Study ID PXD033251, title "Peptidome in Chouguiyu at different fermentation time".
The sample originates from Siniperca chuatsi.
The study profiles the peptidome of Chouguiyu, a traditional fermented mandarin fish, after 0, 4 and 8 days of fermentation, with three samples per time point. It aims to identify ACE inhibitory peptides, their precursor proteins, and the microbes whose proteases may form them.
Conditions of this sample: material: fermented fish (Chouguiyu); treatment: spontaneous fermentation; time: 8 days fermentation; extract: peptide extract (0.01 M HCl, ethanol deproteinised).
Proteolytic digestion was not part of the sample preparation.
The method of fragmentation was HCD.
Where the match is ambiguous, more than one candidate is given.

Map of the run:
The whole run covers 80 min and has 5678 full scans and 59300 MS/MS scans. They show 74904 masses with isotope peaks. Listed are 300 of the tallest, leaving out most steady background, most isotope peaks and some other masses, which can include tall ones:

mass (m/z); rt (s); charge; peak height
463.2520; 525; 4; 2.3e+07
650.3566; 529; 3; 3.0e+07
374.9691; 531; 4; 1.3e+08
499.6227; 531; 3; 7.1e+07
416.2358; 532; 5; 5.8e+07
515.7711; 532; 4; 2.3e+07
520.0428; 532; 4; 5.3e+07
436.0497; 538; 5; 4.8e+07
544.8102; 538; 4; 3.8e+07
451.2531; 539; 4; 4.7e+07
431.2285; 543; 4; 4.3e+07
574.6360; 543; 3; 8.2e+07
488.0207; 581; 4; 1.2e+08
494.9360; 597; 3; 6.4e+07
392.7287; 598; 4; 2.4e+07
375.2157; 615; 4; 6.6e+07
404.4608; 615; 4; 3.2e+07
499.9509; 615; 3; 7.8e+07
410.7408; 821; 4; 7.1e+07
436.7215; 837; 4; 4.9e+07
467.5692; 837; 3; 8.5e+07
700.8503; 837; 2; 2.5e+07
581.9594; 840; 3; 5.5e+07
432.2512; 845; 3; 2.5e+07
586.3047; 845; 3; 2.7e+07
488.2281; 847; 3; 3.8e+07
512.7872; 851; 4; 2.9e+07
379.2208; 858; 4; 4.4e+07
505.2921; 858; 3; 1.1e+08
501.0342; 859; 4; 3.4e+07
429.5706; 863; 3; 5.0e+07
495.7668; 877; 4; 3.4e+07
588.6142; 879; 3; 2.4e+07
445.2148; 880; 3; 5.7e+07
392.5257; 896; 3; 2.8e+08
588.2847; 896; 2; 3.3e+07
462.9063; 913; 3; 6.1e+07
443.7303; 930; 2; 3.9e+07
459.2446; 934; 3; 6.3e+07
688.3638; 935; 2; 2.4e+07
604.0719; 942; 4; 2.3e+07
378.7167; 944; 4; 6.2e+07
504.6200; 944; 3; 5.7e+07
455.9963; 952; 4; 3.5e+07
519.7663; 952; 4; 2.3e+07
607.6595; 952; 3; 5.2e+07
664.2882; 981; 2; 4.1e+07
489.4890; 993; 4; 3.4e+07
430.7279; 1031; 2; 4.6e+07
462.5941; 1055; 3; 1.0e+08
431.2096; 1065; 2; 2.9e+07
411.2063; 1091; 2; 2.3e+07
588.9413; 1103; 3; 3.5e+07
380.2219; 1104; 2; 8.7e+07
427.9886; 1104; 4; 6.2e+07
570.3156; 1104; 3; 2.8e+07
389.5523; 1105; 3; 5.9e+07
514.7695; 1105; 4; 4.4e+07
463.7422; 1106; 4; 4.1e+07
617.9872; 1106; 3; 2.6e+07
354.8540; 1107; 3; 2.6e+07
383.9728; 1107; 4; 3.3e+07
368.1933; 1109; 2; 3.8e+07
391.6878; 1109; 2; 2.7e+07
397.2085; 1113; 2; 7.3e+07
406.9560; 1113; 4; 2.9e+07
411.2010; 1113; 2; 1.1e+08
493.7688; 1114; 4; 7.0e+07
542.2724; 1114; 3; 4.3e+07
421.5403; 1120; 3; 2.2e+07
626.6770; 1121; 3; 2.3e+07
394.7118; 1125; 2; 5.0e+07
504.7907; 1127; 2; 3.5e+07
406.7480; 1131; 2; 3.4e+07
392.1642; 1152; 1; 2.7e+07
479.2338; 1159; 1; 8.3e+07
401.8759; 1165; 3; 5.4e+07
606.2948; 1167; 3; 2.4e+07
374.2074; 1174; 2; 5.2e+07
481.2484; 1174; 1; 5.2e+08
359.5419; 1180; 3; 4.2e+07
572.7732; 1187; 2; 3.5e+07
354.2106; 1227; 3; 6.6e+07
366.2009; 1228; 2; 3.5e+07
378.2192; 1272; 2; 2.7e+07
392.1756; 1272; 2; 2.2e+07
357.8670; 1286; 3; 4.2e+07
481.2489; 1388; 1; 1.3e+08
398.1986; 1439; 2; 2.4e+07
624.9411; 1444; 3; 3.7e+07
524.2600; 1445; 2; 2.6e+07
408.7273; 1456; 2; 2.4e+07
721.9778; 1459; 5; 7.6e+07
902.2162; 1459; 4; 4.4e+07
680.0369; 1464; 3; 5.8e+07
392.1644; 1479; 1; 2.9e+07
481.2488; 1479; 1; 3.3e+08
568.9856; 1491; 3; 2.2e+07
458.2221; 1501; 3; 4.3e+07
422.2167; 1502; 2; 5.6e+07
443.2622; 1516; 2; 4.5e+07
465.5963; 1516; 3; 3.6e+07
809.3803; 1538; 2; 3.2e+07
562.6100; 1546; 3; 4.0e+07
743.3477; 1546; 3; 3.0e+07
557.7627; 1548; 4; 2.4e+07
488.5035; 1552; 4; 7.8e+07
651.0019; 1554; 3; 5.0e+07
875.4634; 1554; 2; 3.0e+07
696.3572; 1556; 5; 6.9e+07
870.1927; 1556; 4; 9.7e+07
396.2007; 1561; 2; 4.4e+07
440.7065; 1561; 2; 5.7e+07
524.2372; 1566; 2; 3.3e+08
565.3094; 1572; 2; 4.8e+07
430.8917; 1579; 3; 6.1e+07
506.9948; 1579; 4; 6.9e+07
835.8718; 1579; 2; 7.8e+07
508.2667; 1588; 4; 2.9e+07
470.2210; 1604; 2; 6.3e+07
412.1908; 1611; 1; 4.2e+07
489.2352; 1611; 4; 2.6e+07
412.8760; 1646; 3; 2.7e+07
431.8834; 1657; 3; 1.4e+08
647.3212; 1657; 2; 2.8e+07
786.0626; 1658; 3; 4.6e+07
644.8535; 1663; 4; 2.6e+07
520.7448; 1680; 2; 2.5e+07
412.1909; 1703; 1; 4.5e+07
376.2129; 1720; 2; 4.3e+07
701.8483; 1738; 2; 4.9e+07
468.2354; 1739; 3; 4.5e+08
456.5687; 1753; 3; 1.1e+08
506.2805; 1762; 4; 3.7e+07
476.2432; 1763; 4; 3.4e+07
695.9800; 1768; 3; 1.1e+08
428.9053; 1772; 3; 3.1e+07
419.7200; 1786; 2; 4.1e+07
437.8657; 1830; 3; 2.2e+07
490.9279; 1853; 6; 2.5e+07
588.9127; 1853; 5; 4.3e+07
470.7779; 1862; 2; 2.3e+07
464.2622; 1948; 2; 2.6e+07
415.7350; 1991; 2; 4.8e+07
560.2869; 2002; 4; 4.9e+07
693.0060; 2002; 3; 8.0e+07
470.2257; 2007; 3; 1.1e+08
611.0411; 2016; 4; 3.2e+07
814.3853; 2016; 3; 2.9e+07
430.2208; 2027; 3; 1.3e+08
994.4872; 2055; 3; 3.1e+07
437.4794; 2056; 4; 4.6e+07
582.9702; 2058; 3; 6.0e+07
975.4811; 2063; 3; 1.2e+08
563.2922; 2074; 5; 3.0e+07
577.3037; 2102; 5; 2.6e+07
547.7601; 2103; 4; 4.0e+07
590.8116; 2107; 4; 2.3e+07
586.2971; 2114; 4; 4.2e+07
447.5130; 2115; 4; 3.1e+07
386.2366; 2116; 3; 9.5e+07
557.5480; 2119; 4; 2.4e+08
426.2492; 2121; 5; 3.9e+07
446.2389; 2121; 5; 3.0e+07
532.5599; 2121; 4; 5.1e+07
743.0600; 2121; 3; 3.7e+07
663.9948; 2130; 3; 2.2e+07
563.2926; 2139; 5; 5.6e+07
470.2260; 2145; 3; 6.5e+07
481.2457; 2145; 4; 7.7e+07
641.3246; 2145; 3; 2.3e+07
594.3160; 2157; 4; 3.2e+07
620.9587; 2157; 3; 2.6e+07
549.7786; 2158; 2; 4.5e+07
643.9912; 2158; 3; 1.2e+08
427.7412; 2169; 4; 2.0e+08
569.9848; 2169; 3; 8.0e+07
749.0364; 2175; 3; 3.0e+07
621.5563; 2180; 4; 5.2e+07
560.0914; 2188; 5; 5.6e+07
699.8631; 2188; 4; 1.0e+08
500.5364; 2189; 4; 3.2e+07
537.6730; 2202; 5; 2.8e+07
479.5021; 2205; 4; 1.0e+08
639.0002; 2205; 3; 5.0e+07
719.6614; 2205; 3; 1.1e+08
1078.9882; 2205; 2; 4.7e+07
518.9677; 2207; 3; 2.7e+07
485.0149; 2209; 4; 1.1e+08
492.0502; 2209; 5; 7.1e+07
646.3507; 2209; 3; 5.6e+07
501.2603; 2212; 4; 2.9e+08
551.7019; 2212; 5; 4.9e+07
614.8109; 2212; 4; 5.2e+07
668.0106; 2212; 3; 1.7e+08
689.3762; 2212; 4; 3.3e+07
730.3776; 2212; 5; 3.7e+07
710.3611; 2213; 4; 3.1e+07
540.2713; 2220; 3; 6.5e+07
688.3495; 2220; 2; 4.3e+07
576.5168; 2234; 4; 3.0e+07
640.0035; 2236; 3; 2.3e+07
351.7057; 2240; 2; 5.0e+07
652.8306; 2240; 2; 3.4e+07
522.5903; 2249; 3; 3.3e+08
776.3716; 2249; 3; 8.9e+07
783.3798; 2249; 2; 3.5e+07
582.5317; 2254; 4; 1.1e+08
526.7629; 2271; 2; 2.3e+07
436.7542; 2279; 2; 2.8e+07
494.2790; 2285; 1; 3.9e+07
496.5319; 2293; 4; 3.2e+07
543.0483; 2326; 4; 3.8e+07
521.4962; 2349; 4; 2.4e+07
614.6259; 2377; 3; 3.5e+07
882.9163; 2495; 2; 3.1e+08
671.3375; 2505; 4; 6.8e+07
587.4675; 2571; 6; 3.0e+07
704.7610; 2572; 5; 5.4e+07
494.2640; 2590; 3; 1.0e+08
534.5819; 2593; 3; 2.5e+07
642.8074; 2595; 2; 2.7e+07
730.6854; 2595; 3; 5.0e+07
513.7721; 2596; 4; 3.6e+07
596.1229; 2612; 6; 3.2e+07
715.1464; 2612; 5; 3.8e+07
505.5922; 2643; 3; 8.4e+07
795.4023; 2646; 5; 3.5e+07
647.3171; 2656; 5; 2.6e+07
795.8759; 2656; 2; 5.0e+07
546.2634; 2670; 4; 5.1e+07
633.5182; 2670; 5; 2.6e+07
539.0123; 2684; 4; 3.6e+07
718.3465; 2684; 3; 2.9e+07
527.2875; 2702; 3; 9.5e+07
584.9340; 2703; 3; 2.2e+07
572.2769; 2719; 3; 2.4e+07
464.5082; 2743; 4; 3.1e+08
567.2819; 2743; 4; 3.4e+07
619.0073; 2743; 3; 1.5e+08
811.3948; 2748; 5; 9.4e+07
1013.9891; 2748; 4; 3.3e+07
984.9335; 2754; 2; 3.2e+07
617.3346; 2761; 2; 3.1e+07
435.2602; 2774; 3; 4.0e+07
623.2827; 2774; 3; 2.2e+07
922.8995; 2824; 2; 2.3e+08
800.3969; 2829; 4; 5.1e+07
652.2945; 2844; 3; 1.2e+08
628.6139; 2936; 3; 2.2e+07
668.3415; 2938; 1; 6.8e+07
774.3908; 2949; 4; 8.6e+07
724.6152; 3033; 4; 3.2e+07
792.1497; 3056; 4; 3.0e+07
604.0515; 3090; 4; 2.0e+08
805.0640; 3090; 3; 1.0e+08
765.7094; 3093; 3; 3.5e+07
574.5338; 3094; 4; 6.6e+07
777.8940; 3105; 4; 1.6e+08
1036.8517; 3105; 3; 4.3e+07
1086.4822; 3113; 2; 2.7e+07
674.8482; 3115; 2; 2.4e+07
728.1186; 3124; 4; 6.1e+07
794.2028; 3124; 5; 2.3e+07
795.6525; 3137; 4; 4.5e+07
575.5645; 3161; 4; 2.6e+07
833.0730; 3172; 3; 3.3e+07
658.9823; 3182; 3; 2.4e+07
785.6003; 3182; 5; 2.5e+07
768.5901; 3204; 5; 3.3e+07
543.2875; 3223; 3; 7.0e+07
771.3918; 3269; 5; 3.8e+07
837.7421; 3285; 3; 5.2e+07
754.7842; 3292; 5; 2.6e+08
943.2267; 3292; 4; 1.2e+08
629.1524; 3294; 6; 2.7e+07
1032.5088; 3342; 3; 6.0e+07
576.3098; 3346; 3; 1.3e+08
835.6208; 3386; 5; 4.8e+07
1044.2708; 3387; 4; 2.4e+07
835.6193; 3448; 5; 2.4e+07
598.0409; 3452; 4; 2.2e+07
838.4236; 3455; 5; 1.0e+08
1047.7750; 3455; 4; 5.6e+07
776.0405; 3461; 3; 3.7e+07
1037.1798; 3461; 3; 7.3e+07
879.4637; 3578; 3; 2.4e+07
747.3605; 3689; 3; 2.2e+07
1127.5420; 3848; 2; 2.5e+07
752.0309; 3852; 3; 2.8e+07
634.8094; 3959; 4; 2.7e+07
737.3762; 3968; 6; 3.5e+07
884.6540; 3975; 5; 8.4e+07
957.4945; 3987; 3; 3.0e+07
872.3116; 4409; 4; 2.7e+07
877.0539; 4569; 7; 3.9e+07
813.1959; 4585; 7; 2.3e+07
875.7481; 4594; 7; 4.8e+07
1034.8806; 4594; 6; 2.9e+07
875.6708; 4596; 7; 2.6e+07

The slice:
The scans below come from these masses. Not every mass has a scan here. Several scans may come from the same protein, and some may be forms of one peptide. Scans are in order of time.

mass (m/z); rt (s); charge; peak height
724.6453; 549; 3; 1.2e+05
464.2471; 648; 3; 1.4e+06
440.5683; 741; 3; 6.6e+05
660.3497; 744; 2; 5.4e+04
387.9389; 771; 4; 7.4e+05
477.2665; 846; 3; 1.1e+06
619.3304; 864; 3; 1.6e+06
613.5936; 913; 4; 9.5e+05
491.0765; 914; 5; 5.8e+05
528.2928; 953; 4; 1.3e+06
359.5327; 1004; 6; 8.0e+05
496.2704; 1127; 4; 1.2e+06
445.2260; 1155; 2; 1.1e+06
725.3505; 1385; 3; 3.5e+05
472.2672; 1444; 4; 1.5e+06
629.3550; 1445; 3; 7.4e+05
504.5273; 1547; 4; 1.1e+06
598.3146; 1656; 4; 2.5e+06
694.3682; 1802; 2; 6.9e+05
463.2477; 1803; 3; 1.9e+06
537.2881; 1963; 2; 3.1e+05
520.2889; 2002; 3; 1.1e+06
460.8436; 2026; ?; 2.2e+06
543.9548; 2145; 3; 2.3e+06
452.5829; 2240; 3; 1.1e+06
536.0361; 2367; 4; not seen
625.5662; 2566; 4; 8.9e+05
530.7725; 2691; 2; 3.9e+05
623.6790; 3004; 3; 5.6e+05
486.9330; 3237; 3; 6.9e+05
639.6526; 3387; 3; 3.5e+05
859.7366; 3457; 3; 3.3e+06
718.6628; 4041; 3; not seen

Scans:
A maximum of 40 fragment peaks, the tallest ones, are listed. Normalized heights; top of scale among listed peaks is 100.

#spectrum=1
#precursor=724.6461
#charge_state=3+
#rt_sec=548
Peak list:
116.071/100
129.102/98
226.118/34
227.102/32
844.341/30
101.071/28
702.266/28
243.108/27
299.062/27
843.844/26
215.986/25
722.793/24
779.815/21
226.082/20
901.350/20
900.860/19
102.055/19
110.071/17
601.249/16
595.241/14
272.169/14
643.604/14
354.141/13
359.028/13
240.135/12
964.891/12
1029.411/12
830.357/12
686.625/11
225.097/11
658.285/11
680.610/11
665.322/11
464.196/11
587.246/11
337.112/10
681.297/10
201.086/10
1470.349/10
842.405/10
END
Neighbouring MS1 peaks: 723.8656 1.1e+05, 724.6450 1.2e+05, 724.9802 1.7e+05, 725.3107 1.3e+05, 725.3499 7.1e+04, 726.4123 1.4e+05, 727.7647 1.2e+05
Annotated peaks: y1 +P = 116.071 | b5 = 587.246 | b6 +D = 702.266 | b7 +K = 830.357 | b10++ +ENQ = 601.249 | b12++ +GG = 658.285 | b13++ +E = 722.793 | b15++ +GG = 779.815 | b16++ +Q = 843.844 | b17++ +N = 900.860 | b18++ +Q = 964.891 | y2-H2O = 226.118 | y2-NH3 = 227.102 | internal QGG = 243.108 | imm Q = 101.071 | imm E = 102.055 | b16++ 13C = 844.341
Best candidate: RDGEEDKENQGGEGGQNQQP, probability 99%

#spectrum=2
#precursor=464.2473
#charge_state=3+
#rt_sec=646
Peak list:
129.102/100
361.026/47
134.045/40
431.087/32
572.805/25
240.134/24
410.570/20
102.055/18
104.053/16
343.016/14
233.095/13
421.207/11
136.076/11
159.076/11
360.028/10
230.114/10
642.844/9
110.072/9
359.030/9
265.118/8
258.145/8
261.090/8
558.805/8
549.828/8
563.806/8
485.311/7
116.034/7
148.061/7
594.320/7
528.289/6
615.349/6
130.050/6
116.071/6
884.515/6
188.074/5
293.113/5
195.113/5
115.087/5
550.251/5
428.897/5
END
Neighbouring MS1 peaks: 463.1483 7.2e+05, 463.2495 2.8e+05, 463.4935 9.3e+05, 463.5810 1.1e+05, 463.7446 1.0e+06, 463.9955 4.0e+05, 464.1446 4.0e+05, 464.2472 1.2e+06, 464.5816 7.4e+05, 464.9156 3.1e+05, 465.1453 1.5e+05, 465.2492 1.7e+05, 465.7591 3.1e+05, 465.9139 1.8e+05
Annotated peaks: y1 +D = 134.045 | b2 +ME = 261.090 | b10++ = 572.805 | y1-H2O = 116.034 | b9-H2O++ = 528.289 | b10-H2O++ = 563.806 | a2 = 233.095 | imm E = 102.055 | imm M = 104.053
Best candidate: MEKKLEKGEAID, probability 90%

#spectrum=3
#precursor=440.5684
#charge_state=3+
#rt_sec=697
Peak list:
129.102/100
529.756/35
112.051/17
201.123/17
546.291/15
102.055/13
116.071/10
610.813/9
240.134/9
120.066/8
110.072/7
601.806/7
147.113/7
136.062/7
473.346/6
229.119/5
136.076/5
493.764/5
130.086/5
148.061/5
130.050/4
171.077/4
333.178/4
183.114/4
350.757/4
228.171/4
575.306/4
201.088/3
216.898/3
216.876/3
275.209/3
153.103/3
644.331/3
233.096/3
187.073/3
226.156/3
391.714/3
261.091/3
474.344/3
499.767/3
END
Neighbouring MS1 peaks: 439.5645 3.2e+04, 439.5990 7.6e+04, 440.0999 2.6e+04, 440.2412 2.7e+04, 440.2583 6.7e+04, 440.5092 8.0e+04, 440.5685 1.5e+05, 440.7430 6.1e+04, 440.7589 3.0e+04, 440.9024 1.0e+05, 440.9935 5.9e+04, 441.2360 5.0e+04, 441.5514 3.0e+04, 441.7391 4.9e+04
Annotated peaks: y1 +E = 148.061 | y3 +KG = 333.178 | y5 +LE = 575.306 | y9++ = 546.291 | y10++ +E = 610.813 | b2 +VE = 229.119 | y1-H2O = 130.050 | y2-H2O = 187.073 | y10-H2O++ = 601.806 | a2 = 201.123 | imm E = 102.055
Best candidate: VEMEKKLEKGE, probability 99%

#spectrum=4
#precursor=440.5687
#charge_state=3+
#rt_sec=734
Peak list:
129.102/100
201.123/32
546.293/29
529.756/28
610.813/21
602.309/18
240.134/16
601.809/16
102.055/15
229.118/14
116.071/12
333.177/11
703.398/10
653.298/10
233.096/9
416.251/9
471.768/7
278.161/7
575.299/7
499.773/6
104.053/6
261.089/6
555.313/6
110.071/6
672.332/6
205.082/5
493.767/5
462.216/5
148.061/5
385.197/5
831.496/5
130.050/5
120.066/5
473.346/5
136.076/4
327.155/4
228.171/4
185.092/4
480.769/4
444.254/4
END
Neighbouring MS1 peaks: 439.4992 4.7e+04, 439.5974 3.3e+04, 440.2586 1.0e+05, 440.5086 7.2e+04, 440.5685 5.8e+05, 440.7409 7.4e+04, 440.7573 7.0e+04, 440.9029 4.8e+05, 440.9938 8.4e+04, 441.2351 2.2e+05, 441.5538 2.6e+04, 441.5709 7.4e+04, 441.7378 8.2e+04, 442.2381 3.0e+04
Same precursor as scan 3. Shared peaks include that scan's b2, y1, y3, y5, y9++ and y10++.
Annotated peaks: y1 +E = 148.061 | y2 +G = 205.082 | y3 +K = 333.177 | y4 +E = 462.216 | y5 +L = 575.299 | y6 +K = 703.398 | y7 +K = 831.496 | y7++ = 416.251 | y8++ +E = 480.769 | y9++ +M = 546.293 | y10++ +E = 610.813 | b2 +VE = 229.118 | y1-H2O = 130.050 | y8-H2O++ = 471.768 | y10-H2O++ = 601.809 | a2 = 201.123 | internal EM-CO = 233.096 | internal EM = 261.089 | imm E = 102.055 | imm M = 104.053 | y10-H2O++ 13C = 602.309
Best candidate: VEMEKKLEKGE, probability 99%

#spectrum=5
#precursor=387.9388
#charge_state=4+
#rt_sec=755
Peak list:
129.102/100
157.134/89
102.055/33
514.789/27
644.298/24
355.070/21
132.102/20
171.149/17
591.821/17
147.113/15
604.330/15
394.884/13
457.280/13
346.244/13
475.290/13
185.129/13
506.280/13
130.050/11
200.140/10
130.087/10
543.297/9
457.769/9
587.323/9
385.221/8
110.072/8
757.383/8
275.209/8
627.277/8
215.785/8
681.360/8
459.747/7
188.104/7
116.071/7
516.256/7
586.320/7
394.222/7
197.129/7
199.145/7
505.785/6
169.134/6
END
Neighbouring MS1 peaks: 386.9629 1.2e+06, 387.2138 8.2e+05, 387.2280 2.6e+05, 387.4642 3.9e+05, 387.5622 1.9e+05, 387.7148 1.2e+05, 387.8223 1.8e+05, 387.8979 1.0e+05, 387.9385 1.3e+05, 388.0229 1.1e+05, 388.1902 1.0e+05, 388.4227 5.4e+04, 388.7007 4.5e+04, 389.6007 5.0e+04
Annotated peaks: y1 +K = 147.113 | b2 +KA = 200.140 | b4 +EK = 457.280 | b5 +E = 586.320 | b11++ = 644.298 | y1-H2O = 129.102 | y1-NH3 = 130.087 | imm E = 102.055
Best candidate: KAEKEEKEEGEDK, probability 80%

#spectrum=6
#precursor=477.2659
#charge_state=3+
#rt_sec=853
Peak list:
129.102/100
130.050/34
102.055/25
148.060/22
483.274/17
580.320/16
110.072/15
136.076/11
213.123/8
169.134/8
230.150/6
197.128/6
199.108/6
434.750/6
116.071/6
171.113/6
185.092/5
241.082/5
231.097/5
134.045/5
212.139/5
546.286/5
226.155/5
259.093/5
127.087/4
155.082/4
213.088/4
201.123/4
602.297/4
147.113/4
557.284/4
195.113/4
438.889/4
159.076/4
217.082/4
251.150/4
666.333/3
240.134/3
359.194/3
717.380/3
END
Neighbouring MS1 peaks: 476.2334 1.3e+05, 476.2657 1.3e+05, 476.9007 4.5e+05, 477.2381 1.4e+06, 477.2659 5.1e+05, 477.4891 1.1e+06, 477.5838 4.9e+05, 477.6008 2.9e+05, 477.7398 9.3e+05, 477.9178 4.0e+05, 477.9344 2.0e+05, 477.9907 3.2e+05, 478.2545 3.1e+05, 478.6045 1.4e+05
Annotated peaks: none
Best candidate: none found

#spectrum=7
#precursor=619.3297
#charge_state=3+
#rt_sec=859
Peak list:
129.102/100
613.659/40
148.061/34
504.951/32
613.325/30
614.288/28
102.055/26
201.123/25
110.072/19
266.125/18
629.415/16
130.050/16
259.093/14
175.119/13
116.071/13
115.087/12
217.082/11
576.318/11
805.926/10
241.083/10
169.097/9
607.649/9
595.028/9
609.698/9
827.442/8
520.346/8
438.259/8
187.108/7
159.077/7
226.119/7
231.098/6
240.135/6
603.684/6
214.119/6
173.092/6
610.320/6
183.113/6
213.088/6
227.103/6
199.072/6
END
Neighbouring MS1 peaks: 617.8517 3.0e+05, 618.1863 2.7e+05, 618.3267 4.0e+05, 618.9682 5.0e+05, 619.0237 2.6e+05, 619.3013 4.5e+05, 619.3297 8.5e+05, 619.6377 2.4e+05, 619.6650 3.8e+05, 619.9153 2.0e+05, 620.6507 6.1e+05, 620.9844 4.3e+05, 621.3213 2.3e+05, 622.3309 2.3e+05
Annotated peaks: none
Best candidate: none found

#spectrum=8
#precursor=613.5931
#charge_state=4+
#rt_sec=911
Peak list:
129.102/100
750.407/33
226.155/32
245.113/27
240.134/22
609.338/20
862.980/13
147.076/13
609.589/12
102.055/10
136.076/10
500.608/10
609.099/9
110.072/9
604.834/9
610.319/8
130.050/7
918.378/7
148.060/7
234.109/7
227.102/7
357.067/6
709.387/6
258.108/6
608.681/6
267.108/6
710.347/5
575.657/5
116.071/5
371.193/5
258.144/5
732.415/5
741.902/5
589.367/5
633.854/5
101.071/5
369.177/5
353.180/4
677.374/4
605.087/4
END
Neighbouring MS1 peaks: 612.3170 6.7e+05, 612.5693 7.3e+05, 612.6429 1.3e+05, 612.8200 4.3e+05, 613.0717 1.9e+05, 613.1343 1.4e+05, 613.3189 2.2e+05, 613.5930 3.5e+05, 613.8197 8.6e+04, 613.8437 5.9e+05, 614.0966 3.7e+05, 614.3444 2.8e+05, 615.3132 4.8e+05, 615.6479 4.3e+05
Annotated peaks: y1 +Q = 147.076 | y2 +S = 234.109 | y5 +KKV = 589.367 | y13++ = 750.407 | y13+++ = 500.608 | y15++ +PK = 862.980 | y15+++ = 575.657 | y16+++ +V = 608.681 | b2 +EK = 258.144 | y1-NH3 = 130.050 | b2-H2O = 240.134 | b3-H2O = 369.177 | b5-H2O = 610.319 | b6-H2O = 709.387 | b12-NH3++ = 710.347 | a1 = 102.055 | p-NH3++++ = 609.338 | internal PK = 226.155 | internal PE = 227.102 | internal EQ = 258.108 | internal EQI-H2O = 353.180 | internal EQI = 371.193 | imm Q = 101.071 | p-NH3++++ 13C = 609.589
Best candidate: EKEQIVPKPEEEVAQKKKVSQ, probability 90%

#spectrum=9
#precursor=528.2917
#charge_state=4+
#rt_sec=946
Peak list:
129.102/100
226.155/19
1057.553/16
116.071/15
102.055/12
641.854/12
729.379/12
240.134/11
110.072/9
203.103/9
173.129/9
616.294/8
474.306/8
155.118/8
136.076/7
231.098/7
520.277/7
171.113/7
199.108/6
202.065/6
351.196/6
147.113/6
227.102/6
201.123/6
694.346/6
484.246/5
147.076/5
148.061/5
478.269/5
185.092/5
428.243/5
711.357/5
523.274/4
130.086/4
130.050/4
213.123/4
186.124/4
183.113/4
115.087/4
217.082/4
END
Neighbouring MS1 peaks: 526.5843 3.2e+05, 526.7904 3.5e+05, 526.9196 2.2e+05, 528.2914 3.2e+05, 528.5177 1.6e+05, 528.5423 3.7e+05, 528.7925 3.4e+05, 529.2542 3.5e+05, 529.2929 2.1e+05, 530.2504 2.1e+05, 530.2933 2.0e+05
Annotated peaks: y1 +K = 147.113 | y4 +AQK = 474.306 | y9 = 1057.553 | y11++ +PK = 641.854 | y11+++ = 428.243 | b2 +TE = 231.098 | b5 +KEQ = 616.294 | b6 +I = 729.379 | y1-H2O = 129.102 | y1-NH3 = 130.086 | y9-H2O++ = 520.277 | a2 = 203.103 | imm E = 102.055
Best candidate: TEKEQIVPKPEEEVAQKK, probability 90%

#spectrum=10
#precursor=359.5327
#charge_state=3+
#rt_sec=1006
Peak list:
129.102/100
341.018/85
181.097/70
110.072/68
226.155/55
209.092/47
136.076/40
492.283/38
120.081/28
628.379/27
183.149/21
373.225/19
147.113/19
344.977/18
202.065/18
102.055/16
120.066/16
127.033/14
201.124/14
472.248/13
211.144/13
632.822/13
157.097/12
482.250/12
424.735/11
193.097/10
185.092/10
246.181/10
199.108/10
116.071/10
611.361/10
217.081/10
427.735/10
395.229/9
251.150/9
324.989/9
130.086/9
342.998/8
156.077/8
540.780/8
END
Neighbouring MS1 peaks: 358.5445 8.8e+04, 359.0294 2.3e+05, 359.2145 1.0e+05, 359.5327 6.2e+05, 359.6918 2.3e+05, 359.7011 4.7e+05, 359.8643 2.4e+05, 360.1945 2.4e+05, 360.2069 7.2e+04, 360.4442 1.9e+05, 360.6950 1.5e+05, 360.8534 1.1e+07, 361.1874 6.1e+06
Annotated peaks: none
Best candidate: no peptide assigned

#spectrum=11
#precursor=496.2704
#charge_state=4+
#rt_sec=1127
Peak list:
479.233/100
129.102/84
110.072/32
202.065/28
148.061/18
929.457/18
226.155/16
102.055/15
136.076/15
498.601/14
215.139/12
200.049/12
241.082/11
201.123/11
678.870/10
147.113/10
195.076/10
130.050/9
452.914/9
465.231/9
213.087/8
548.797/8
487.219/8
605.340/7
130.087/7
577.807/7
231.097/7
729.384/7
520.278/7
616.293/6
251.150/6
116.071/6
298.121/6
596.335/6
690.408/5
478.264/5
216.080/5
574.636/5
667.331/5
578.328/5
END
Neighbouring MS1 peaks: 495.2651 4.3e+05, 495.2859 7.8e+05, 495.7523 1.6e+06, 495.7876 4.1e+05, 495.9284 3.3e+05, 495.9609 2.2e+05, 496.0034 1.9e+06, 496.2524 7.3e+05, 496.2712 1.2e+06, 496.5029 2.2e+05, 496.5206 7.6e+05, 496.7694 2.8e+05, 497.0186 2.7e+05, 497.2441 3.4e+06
Compared with scan 9, this peptide measures about 128.09 Da lighter. Shared peaks include that scan's b2, b5, b6 and y1. Shifted by that mass, divided by the ion's charge: scan 9's y9 to 929.457 (y8 here), y11++ to 577.807 (y10++ here).
Annotated peaks: y1 +K = 147.113 | y8 = 929.457 | y8++ = 465.231 | y10++ +PK = 577.807 | b2 +TE = 231.097 | b5 +KEQ = 616.293 | b6 +I = 729.384 | y1-H2O = 129.102 | y1-NH3 = 130.087 | y9-H2O++ = 520.278 | b2-H2O = 213.087 | imm E = 102.055
Best candidate: TEKEQIVPKPEEEVAQK, probability 90%

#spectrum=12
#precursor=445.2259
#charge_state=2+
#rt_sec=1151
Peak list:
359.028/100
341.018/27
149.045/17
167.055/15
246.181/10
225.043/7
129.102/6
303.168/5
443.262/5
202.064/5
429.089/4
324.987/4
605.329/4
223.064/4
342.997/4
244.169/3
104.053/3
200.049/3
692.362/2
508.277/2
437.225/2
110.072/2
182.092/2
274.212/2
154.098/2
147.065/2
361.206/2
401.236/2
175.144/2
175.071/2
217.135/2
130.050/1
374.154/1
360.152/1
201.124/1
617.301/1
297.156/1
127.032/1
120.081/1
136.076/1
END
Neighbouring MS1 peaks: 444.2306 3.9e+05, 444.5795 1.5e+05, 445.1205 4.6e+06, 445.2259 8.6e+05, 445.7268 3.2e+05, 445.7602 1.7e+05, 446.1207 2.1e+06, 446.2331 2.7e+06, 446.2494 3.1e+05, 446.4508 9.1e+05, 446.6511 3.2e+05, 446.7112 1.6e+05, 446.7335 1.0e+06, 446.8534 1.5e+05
Annotated peaks: y4 = 443.262 | y1-H2O = 129.102 | a2 = 175.071 | imm M = 104.053
Best candidate: DSMIPAQK, probability 60%

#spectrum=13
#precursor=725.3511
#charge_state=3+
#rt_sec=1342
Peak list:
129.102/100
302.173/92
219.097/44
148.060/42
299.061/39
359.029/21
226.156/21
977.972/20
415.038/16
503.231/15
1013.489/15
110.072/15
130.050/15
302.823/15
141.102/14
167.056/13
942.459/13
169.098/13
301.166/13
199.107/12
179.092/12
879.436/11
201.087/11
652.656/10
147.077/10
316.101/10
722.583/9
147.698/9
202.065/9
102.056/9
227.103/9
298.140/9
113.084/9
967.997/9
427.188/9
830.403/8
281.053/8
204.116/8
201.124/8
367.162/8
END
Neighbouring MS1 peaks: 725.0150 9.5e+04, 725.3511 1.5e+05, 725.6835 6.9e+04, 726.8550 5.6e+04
Annotated peaks: none
Best candidate: unknown

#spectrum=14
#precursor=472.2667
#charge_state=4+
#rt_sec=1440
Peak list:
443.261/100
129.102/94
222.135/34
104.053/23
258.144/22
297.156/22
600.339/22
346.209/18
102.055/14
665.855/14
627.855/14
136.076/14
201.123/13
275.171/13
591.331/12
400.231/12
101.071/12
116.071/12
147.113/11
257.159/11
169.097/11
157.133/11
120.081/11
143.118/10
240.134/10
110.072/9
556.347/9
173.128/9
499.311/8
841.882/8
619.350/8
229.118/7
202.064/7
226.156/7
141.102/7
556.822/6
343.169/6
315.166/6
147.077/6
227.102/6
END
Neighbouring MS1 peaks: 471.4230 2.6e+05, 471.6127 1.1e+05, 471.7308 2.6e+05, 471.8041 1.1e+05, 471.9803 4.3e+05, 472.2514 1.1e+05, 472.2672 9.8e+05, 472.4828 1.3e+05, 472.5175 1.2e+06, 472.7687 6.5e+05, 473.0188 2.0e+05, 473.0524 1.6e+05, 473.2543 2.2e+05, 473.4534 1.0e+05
Annotated peaks: y1 +K = 147.113 | y2 +Q = 275.171 | y3 +A = 346.209 | y4 +P = 443.261 | y4++ = 222.135 | y5 +I = 556.347 | b2++ +KK = 129.102 | b9++ = 499.311 | b10++ +D = 556.822 | b11++ +S = 600.339 | b12++ +M = 665.855 | y2-H2O = 257.159 | y2-NH3 = 258.144 | b11-H2O++ = 591.331 | internal PA-CO = 141.102 | internal PA = 169.097 | internal ID-CO = 201.123 | internal ID = 229.118 | internal PAQ = 297.156 | internal EKG = 315.166 | imm Q = 101.071 | imm E = 102.055 | imm M = 104.053
Best candidate: KKLEKGEAIDSMIPAQK, probability 99%

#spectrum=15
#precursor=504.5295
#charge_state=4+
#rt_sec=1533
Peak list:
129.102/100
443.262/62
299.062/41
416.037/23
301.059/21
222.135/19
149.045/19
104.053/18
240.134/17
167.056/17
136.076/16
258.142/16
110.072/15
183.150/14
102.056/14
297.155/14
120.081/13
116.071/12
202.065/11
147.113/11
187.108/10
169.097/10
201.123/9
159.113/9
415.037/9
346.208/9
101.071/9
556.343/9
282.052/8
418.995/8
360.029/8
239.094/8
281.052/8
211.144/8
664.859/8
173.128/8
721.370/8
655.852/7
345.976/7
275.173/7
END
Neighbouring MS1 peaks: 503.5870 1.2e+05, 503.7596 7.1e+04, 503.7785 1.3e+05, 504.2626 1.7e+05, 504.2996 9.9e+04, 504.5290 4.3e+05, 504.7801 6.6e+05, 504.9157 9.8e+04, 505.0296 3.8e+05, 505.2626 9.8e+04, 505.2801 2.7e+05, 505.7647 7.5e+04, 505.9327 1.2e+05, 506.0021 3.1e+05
Relative to scan 14, the neutral mass is about 129.05 Da heavier. Shared peaks include that scan's y1, y2, y3, y4, y4++ and y5. Shifted by that mass, divided by the ion's charge: scan 14's b11++ to 664.859 (b12++ here).
Annotated peaks: y1 +K = 147.113 | y2 +Q = 275.173 | y3 +A = 346.208 | y4 +P = 443.262 | y4++ = 222.135 | y5 +I = 556.343 | b2 +EK = 258.142 | b12++ = 664.859 | y1-H2O = 129.102 | b2-H2O = 240.134 | b12-H2O++ = 655.852 | b13-H2O++ = 721.370 | a1 = 102.056 | internal PAQ = 297.155 | imm Q = 101.071 | imm M = 104.053
Best candidate: EKKLEKGEAIDSMIPAQK, probability 90%

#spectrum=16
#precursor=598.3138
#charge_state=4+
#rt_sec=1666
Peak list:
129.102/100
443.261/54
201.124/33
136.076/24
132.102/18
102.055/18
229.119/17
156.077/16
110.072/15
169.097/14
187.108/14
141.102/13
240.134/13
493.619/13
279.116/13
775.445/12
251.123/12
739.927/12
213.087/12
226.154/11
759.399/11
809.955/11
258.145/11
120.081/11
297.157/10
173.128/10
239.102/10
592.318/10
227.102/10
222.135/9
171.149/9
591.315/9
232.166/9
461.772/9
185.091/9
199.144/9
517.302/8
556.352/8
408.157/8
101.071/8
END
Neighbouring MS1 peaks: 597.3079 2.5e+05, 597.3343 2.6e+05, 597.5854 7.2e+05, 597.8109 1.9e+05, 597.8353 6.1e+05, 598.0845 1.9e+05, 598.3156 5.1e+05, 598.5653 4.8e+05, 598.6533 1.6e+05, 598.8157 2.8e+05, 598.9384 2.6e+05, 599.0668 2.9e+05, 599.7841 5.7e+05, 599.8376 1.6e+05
Annotated peaks: y4 = 443.261 | y4++ = 222.135 | y5 +I = 556.352 | b2 +VE = 229.119 | y1-H2O = 129.102 | y2-NH3 = 258.145 | a2 = 201.124 | internal PAQ = 297.157 | imm Q = 101.071 | imm E = 102.055
Best candidate: VEM(ox)EKKLEKGEAIDSMIPAQK, probability 30%; alternatively VEMEKKLEKGEAIDSM(ox)IPAQK, probability 30%
Too few site-determining ions to place the modification firmly.

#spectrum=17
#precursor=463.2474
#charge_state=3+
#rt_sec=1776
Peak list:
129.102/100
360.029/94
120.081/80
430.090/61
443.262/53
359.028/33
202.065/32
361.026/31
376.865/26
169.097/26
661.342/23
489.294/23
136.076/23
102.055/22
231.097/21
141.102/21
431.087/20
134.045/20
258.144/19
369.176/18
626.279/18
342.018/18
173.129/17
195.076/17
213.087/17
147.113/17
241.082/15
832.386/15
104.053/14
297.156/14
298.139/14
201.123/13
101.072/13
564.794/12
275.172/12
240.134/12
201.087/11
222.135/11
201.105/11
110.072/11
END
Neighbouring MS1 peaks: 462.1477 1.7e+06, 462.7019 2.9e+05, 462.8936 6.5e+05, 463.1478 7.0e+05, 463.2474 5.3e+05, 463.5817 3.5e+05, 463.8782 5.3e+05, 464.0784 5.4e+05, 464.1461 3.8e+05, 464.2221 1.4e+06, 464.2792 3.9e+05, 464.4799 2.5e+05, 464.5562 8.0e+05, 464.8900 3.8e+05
Against scan 14, the neutral mass is about 498.32 Da lighter. Shared peaks include that scan's y1, y2, y4 and y4++.
Annotated peaks: y1 +K = 147.113 | y2 +Q = 275.172 | y4 +PA = 443.262 | y4++ = 222.135 | b8 = 832.386 | y1-H2O = 129.102 | y2-NH3 = 258.144 | b2-NH3 = 169.097 | b3-H2O = 297.156 | b3-NH3 = 298.139 | b4-NH3 = 369.176 | imm Q = 101.072 | imm E = 102.055 | imm M = 104.053
Best candidate: KGEAIDSMIPAQK, probability 90%

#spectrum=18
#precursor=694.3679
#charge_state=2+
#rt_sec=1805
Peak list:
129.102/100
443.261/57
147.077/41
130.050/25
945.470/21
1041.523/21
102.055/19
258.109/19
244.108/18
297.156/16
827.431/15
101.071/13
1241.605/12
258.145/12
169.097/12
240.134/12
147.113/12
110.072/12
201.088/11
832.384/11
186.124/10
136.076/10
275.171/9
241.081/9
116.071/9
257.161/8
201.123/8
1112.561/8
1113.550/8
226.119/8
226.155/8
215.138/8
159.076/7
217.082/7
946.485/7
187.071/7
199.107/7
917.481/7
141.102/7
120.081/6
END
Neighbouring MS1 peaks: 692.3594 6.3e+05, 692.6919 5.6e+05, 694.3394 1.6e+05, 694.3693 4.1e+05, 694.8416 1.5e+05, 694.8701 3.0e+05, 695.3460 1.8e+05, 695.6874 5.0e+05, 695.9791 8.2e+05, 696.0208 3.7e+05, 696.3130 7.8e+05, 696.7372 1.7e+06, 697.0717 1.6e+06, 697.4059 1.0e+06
Same neutral mass as scan 17, at another charge and at about the same time. Recurring here: scan 17's b8, y1, y2 and y4.
Annotated peaks: y1 +K = 147.113 | y2 +Q = 275.171 | y4 +PA = 443.261 | b2 +KG = 186.124 | b8 = 832.384 | b9 +I = 945.470 | b11 +PA = 1113.550 | y1-H2O = 129.102 | y2-H2O = 257.161 | y2-NH3 = 258.145 | b2-NH3 = 169.097 | b3-H2O = 297.156 | a9 = 917.481 | internal GEA = 258.109 | imm Q = 101.071 | imm E = 102.055
Best candidate: KGEAIDSMIPAQK, probability 90%

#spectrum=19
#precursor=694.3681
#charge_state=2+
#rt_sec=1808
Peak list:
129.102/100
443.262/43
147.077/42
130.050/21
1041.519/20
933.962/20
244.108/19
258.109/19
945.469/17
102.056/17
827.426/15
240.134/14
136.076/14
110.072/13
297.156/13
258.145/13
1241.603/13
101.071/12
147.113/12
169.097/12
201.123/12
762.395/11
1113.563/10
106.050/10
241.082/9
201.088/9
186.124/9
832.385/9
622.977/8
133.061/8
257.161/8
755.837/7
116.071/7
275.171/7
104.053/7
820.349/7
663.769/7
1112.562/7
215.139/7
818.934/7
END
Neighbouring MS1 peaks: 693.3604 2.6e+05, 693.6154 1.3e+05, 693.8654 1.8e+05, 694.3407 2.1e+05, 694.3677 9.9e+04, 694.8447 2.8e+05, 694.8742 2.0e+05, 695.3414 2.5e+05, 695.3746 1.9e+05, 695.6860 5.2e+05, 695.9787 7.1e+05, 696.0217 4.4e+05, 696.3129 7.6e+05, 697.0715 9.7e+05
The same precursor as scan 18 and at about the same time. Recurring here: that scan's b2, b8, b9, b11, y1, y2 and y4.
Annotated peaks: y1 +K = 147.113 | y2 +Q = 275.171 | y4 +PA = 443.262 | b2 +KG = 186.124 | b8 = 832.385 | b9 +I = 945.469 | b11 +PA = 1113.563 | y1-H2O = 129.102 | y2-H2O = 257.161 | y2-NH3 = 258.145 | b2-NH3 = 169.097 | b3-H2O = 297.156 | internal GEA = 258.109 | imm Q = 101.071 | imm E = 102.056 | imm M = 104.053
Best candidate: KGEAIDSMIPAQK, probability 90%

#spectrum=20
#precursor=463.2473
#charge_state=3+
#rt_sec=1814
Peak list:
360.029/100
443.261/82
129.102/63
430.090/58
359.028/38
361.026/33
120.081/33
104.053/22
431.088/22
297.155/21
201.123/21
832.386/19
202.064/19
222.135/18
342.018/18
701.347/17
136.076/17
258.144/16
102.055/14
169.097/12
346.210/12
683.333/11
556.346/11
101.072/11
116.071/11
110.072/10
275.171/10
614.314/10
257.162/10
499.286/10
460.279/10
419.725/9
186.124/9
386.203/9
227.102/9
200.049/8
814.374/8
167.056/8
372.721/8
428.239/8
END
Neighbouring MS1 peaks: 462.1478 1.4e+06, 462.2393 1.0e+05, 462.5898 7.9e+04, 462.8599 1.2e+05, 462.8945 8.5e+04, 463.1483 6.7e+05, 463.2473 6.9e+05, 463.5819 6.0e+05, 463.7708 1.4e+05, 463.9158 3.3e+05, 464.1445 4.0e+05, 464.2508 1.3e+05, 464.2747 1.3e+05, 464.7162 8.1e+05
The same precursor as scan 17. The peaks in common include scan 17's b8, y2, y4 and y4++.
Annotated peaks: y2 +QK = 275.171 | y3 +A = 346.210 | y4 +P = 443.261 | y4++ = 222.135 | y5 +I = 556.346 | b2 +KG = 186.124 | b4 +EA = 386.203 | b5 +I = 499.286 | b6 +D = 614.314 | b7 +S = 701.347 | b8 +M = 832.386 | y1-H2O = 129.102 | y2-H2O = 257.162 | y2-NH3 = 258.144 | b2-NH3 = 169.097 | b3-H2O = 297.155 | b7-H2O = 683.333 | b8-H2O = 814.374 | imm Q = 101.072 | imm E = 102.055 | imm M = 104.053
Best candidate: KGEAIDSMIPAQK, probability 99%

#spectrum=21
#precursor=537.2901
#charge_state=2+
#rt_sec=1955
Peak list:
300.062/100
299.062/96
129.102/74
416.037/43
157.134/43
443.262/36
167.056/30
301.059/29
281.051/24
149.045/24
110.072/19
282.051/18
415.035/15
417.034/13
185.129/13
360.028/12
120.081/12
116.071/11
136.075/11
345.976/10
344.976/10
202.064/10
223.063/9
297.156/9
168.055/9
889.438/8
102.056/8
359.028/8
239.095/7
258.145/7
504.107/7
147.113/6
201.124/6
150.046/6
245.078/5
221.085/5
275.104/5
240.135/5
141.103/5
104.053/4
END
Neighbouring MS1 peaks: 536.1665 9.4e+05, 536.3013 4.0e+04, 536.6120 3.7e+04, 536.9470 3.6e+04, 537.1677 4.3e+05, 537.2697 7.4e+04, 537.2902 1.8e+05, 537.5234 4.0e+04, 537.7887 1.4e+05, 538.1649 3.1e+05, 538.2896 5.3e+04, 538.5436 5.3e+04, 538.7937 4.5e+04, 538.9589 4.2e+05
Annotated peaks: y1 +K = 147.113 | y4 +PAQ = 443.262 | y8 = 889.438 | b2 +AI = 185.129 | y1-H2O = 129.102 | y2-NH3 = 258.145 | a2 = 157.134 | imm M = 104.053
Best candidate: AIDSMIPAQK, probability 90%

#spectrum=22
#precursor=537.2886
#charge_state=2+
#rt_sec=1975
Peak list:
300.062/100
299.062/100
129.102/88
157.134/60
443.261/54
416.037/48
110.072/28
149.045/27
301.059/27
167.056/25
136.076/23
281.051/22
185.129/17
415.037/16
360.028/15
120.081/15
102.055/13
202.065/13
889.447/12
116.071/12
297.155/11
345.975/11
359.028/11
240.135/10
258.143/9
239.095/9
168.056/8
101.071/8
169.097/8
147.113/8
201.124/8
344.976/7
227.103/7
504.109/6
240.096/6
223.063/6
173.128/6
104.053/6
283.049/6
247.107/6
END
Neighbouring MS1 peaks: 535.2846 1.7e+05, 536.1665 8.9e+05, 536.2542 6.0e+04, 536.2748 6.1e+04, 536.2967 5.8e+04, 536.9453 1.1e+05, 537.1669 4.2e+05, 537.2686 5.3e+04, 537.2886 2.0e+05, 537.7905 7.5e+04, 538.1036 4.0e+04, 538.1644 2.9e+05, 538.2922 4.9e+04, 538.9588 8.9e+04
The same precursor as scan 21 and at about the same time. The peaks in common include scan 21's b2, y1, y4 and y8.
Annotated peaks: y1 +K = 147.113 | y4 +PAQ = 443.261 | y8 = 889.447 | b2 +AI = 185.129 | y1-H2O = 129.102 | y2-NH3 = 258.143 | a2 = 157.134 | imm Q = 101.071 | imm M = 104.053
Best candidate: AIDSMIPAQK, probability 90%

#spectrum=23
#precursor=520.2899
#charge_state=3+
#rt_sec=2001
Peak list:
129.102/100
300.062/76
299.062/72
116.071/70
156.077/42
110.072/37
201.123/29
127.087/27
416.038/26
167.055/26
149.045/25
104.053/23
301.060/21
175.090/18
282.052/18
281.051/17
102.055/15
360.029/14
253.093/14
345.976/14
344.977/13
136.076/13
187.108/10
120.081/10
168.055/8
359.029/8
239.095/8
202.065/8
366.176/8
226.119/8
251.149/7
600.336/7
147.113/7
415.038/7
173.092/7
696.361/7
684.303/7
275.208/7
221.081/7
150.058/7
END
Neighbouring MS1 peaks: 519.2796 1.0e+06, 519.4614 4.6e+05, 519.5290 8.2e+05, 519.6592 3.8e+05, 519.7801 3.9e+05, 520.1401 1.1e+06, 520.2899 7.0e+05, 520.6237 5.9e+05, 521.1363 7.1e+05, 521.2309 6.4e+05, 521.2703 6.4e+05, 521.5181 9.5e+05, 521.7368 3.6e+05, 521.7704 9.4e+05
Compared with scan 14, the neutral mass is about 327.19 Da lighter. The peaks in common include that scan's b2++ and b11++. Shifted by that mass: scan 14's y4 to 116.071 (y1 here).
Annotated peaks: y1 +P = 116.071 | b2++ +KK = 129.102 | b11++ = 600.336 | imm E = 102.055 | imm M = 104.053
Best candidate: KKLEKGEAIDSMIP, probability 60%

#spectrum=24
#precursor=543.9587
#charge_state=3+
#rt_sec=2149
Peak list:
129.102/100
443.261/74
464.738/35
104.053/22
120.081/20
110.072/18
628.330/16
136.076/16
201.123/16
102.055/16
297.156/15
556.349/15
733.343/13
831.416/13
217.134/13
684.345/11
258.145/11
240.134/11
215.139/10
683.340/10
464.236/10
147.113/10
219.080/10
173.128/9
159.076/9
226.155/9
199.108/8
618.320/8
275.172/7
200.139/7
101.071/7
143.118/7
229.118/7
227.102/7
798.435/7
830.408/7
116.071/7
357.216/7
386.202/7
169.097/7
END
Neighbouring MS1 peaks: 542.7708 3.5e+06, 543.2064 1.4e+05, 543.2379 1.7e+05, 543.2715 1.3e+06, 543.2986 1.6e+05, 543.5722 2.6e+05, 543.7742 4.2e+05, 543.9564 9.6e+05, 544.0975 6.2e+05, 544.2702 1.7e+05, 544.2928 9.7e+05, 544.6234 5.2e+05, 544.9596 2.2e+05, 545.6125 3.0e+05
Compared with scan 19, the neutral mass is about 242.13 Da heavier. Recurring here: that scan's y1, y2 and y4.
Annotated peaks: y1 +K = 147.113 | y2 +Q = 275.172 | y4 +PA = 443.261 | y5 +I = 556.349 | b6 = 628.330 | y1-H2O = 129.102 | y2-NH3 = 258.145 | a2 = 215.139 | internal PAQ = 297.156 | internal KGEA = 386.202 | imm Q = 101.071 | imm E = 102.055 | imm M = 104.053
Best candidate: LEKGEAIDSMIPAQK, probability 90%

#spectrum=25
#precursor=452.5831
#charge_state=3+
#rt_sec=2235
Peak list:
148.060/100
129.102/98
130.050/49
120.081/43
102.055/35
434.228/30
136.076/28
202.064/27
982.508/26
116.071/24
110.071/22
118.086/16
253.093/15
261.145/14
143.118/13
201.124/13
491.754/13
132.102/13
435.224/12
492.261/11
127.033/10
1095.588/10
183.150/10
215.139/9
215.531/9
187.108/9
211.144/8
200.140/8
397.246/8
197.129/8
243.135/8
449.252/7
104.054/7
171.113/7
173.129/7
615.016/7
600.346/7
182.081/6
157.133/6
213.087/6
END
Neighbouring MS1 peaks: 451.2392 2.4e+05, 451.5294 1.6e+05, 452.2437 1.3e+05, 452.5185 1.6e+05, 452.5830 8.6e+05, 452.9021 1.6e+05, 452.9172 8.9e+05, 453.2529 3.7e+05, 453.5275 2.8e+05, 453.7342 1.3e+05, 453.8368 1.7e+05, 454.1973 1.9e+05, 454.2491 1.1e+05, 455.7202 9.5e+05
Annotated peaks: none
Best candidate: none found

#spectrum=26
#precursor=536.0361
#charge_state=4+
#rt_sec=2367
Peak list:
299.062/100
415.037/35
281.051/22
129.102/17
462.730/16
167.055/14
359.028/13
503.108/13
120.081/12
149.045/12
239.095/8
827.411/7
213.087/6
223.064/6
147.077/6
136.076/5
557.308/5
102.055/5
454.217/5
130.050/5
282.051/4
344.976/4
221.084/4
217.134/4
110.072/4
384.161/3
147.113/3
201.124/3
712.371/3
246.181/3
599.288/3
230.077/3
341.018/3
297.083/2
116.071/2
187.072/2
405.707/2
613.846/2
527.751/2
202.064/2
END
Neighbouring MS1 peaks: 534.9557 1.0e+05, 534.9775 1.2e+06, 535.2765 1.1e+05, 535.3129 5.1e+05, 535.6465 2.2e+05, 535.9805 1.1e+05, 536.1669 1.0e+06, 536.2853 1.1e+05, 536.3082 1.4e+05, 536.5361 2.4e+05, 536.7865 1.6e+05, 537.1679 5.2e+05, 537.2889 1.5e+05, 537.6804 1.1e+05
Annotated peaks: none
Best candidate: unknown

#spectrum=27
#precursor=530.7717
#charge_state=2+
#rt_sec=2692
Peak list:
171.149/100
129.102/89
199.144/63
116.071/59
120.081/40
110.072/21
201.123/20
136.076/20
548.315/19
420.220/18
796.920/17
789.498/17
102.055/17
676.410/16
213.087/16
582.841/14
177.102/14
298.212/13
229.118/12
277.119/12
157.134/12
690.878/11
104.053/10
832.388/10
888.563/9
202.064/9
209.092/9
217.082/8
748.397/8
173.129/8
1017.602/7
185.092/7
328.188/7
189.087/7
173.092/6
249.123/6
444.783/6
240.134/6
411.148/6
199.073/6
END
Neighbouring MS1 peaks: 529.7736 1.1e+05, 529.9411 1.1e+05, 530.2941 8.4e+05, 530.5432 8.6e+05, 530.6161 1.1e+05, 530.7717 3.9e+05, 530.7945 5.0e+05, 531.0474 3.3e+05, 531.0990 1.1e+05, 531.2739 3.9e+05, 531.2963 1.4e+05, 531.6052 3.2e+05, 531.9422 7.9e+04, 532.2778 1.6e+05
Annotated peaks: y1 +P = 116.071 | b8 = 832.388 | imm E = 102.055 | imm M = 104.053
Best candidate: KGEAIDSMIP, probability 60%

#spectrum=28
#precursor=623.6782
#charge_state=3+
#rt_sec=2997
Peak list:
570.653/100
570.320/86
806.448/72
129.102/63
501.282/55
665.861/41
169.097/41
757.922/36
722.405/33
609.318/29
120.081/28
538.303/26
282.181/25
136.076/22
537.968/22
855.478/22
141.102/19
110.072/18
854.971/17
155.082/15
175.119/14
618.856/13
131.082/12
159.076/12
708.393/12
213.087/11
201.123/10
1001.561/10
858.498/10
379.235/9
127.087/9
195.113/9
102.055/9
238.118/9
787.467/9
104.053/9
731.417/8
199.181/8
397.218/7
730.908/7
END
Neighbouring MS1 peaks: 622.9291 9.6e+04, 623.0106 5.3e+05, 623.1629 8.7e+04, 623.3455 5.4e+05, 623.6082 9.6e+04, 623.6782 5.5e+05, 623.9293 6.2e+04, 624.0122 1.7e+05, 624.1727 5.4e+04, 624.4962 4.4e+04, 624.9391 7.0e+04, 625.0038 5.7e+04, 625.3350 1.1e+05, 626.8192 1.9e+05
Annotated peaks: none
Best candidate: no reliable match

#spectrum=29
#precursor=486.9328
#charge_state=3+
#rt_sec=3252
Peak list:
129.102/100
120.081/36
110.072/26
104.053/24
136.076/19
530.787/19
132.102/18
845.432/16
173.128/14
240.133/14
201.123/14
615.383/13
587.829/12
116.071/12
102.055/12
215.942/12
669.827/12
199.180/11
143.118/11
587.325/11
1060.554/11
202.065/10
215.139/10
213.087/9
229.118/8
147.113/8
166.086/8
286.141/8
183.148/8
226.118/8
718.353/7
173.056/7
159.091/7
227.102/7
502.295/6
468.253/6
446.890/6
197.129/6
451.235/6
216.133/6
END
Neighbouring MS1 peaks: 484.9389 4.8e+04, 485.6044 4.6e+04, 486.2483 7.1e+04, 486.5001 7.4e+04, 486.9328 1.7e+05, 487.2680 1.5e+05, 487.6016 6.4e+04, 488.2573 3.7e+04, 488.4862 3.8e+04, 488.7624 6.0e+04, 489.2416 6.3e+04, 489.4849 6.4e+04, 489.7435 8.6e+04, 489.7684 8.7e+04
Annotated peaks: none
Best candidate: no reliable match

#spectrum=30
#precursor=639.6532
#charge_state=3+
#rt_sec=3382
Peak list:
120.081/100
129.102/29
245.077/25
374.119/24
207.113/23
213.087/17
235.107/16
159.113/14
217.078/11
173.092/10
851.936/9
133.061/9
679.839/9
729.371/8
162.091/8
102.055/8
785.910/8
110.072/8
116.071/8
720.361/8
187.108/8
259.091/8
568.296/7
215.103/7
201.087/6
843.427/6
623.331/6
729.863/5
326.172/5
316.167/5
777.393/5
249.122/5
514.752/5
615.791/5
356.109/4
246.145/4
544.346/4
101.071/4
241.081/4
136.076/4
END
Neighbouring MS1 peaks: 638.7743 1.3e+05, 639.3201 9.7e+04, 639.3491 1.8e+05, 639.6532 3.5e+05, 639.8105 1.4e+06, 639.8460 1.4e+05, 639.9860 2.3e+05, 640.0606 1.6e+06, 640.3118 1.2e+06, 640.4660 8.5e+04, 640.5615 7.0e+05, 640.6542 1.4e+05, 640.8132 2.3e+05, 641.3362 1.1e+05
Annotated peaks: none
Best candidate: unknown

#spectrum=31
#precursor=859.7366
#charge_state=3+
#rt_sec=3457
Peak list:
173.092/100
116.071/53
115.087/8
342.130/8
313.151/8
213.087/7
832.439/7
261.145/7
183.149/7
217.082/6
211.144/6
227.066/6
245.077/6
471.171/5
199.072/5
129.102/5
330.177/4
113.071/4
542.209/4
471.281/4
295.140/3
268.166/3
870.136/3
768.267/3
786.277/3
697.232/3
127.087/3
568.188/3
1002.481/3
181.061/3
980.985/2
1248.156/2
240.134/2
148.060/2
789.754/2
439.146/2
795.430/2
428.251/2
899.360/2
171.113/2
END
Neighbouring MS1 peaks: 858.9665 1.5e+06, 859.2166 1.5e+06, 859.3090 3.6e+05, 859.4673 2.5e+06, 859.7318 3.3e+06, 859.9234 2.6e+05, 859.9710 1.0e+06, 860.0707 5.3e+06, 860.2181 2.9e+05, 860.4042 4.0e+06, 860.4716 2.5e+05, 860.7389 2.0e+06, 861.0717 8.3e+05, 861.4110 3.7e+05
Annotated peaks: none
Best candidate: no confident match

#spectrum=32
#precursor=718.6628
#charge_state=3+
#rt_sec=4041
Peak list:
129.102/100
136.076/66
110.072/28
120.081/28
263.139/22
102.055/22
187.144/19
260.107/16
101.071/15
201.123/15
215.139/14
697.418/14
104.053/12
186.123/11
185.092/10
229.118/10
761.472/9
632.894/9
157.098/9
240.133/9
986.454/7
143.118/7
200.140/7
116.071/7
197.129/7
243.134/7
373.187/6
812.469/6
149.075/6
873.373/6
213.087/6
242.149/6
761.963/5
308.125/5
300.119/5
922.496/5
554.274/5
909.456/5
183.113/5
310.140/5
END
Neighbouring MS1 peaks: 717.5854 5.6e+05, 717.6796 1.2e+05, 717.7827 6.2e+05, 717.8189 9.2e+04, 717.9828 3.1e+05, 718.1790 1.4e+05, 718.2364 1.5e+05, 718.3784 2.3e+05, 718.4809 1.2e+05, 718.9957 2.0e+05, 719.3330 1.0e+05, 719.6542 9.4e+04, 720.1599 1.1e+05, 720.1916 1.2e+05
Annotated peaks: none
Best candidate: unidentified

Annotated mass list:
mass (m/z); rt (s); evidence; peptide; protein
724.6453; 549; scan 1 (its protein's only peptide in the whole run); RDGEEDKENQGGEGGQNQQP; YBX1 (rests on one peptide)
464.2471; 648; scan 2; MEKKLEKGEAID; creatine kinase (C7ASM1)
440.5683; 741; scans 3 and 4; VEMEKKLEKGE; creatine kinase (C7ASM1)
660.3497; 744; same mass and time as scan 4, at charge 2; VEMEKKLEKGE; creatine kinase (C7ASM1)
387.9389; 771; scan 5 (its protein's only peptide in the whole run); KAEKEEKEEGEDK (uncertain); HSP90beta, if the peptide is right (rests on one peptide)
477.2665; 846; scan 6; unlabelled; -
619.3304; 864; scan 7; unlabelled; -
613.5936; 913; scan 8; EKEQIVPKPEEEVAQKKKVSQ; Large ribosomal subunit protein uL22 (Q2KL13)
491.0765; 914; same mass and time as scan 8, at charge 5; EKEQIVPKPEEEVAQKKKVSQ; Large ribosomal subunit protein uL22 (Q2KL13)
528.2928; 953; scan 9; TEKEQIVPKPEEEVAQKK; Large ribosomal subunit protein uL22 (Q2KL13)
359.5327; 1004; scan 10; unlabelled; -
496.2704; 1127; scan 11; TEKEQIVPKPEEEVAQK; Large ribosomal subunit protein uL22 (Q2KL13)
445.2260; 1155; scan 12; DSMIPAQK (uncertain); creatine kinase (C7ASM1), if the peptide is right
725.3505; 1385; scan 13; unlabelled; -
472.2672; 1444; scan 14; KKLEKGEAIDSMIPAQK; creatine kinase (C7ASM1)
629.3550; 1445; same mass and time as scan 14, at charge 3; KKLEKGEAIDSMIPAQK; creatine kinase (C7ASM1)
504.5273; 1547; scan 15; EKKLEKGEAIDSMIPAQK; creatine kinase (C7ASM1)
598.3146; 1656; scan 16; VEM(ox)EKKLEKGEAIDSMIPAQK (only a guess); creatine kinase (C7ASM1), if the peptide is right
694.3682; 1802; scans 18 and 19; KGEAIDSMIPAQK; creatine kinase (C7ASM1)
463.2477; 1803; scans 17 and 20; KGEAIDSMIPAQK; creatine kinase (C7ASM1)
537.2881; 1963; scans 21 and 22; AIDSMIPAQK; creatine kinase (C7ASM1)
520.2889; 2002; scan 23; KKLEKGEAIDSMIP (uncertain); creatine kinase (C7ASM1), if the peptide is right
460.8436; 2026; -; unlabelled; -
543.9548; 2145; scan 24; LEKGEAIDSMIPAQK; creatine kinase (C7ASM1)
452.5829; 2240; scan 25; unlabelled; -
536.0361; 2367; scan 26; unlabelled; -
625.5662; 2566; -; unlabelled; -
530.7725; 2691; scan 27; KGEAIDSMIP (uncertain); creatine kinase (C7ASM1), if the peptide is right
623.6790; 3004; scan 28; unlabelled; -
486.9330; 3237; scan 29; unlabelled; -
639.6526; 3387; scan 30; unlabelled; -
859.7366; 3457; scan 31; unlabelled; -
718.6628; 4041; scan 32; unlabelled; -

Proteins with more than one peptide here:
- Scans 2, 3, 4, 14, 15, 17, 18, 19, 20, 21, 22 and 24: 7 peptides of creatine kinase (C7ASM1, Siniperca chuatsi). These scans cover residues 361-381 of its 381 residues. Scans 12, 16, 23 and 27 may belong here too.
- Scans 8, 9 and 11: 3 peptides of Large ribosomal subunit protein uL22 (Q2KL13, Siniperca chuatsi). These scans cover residues 104-125 of its 137 residues.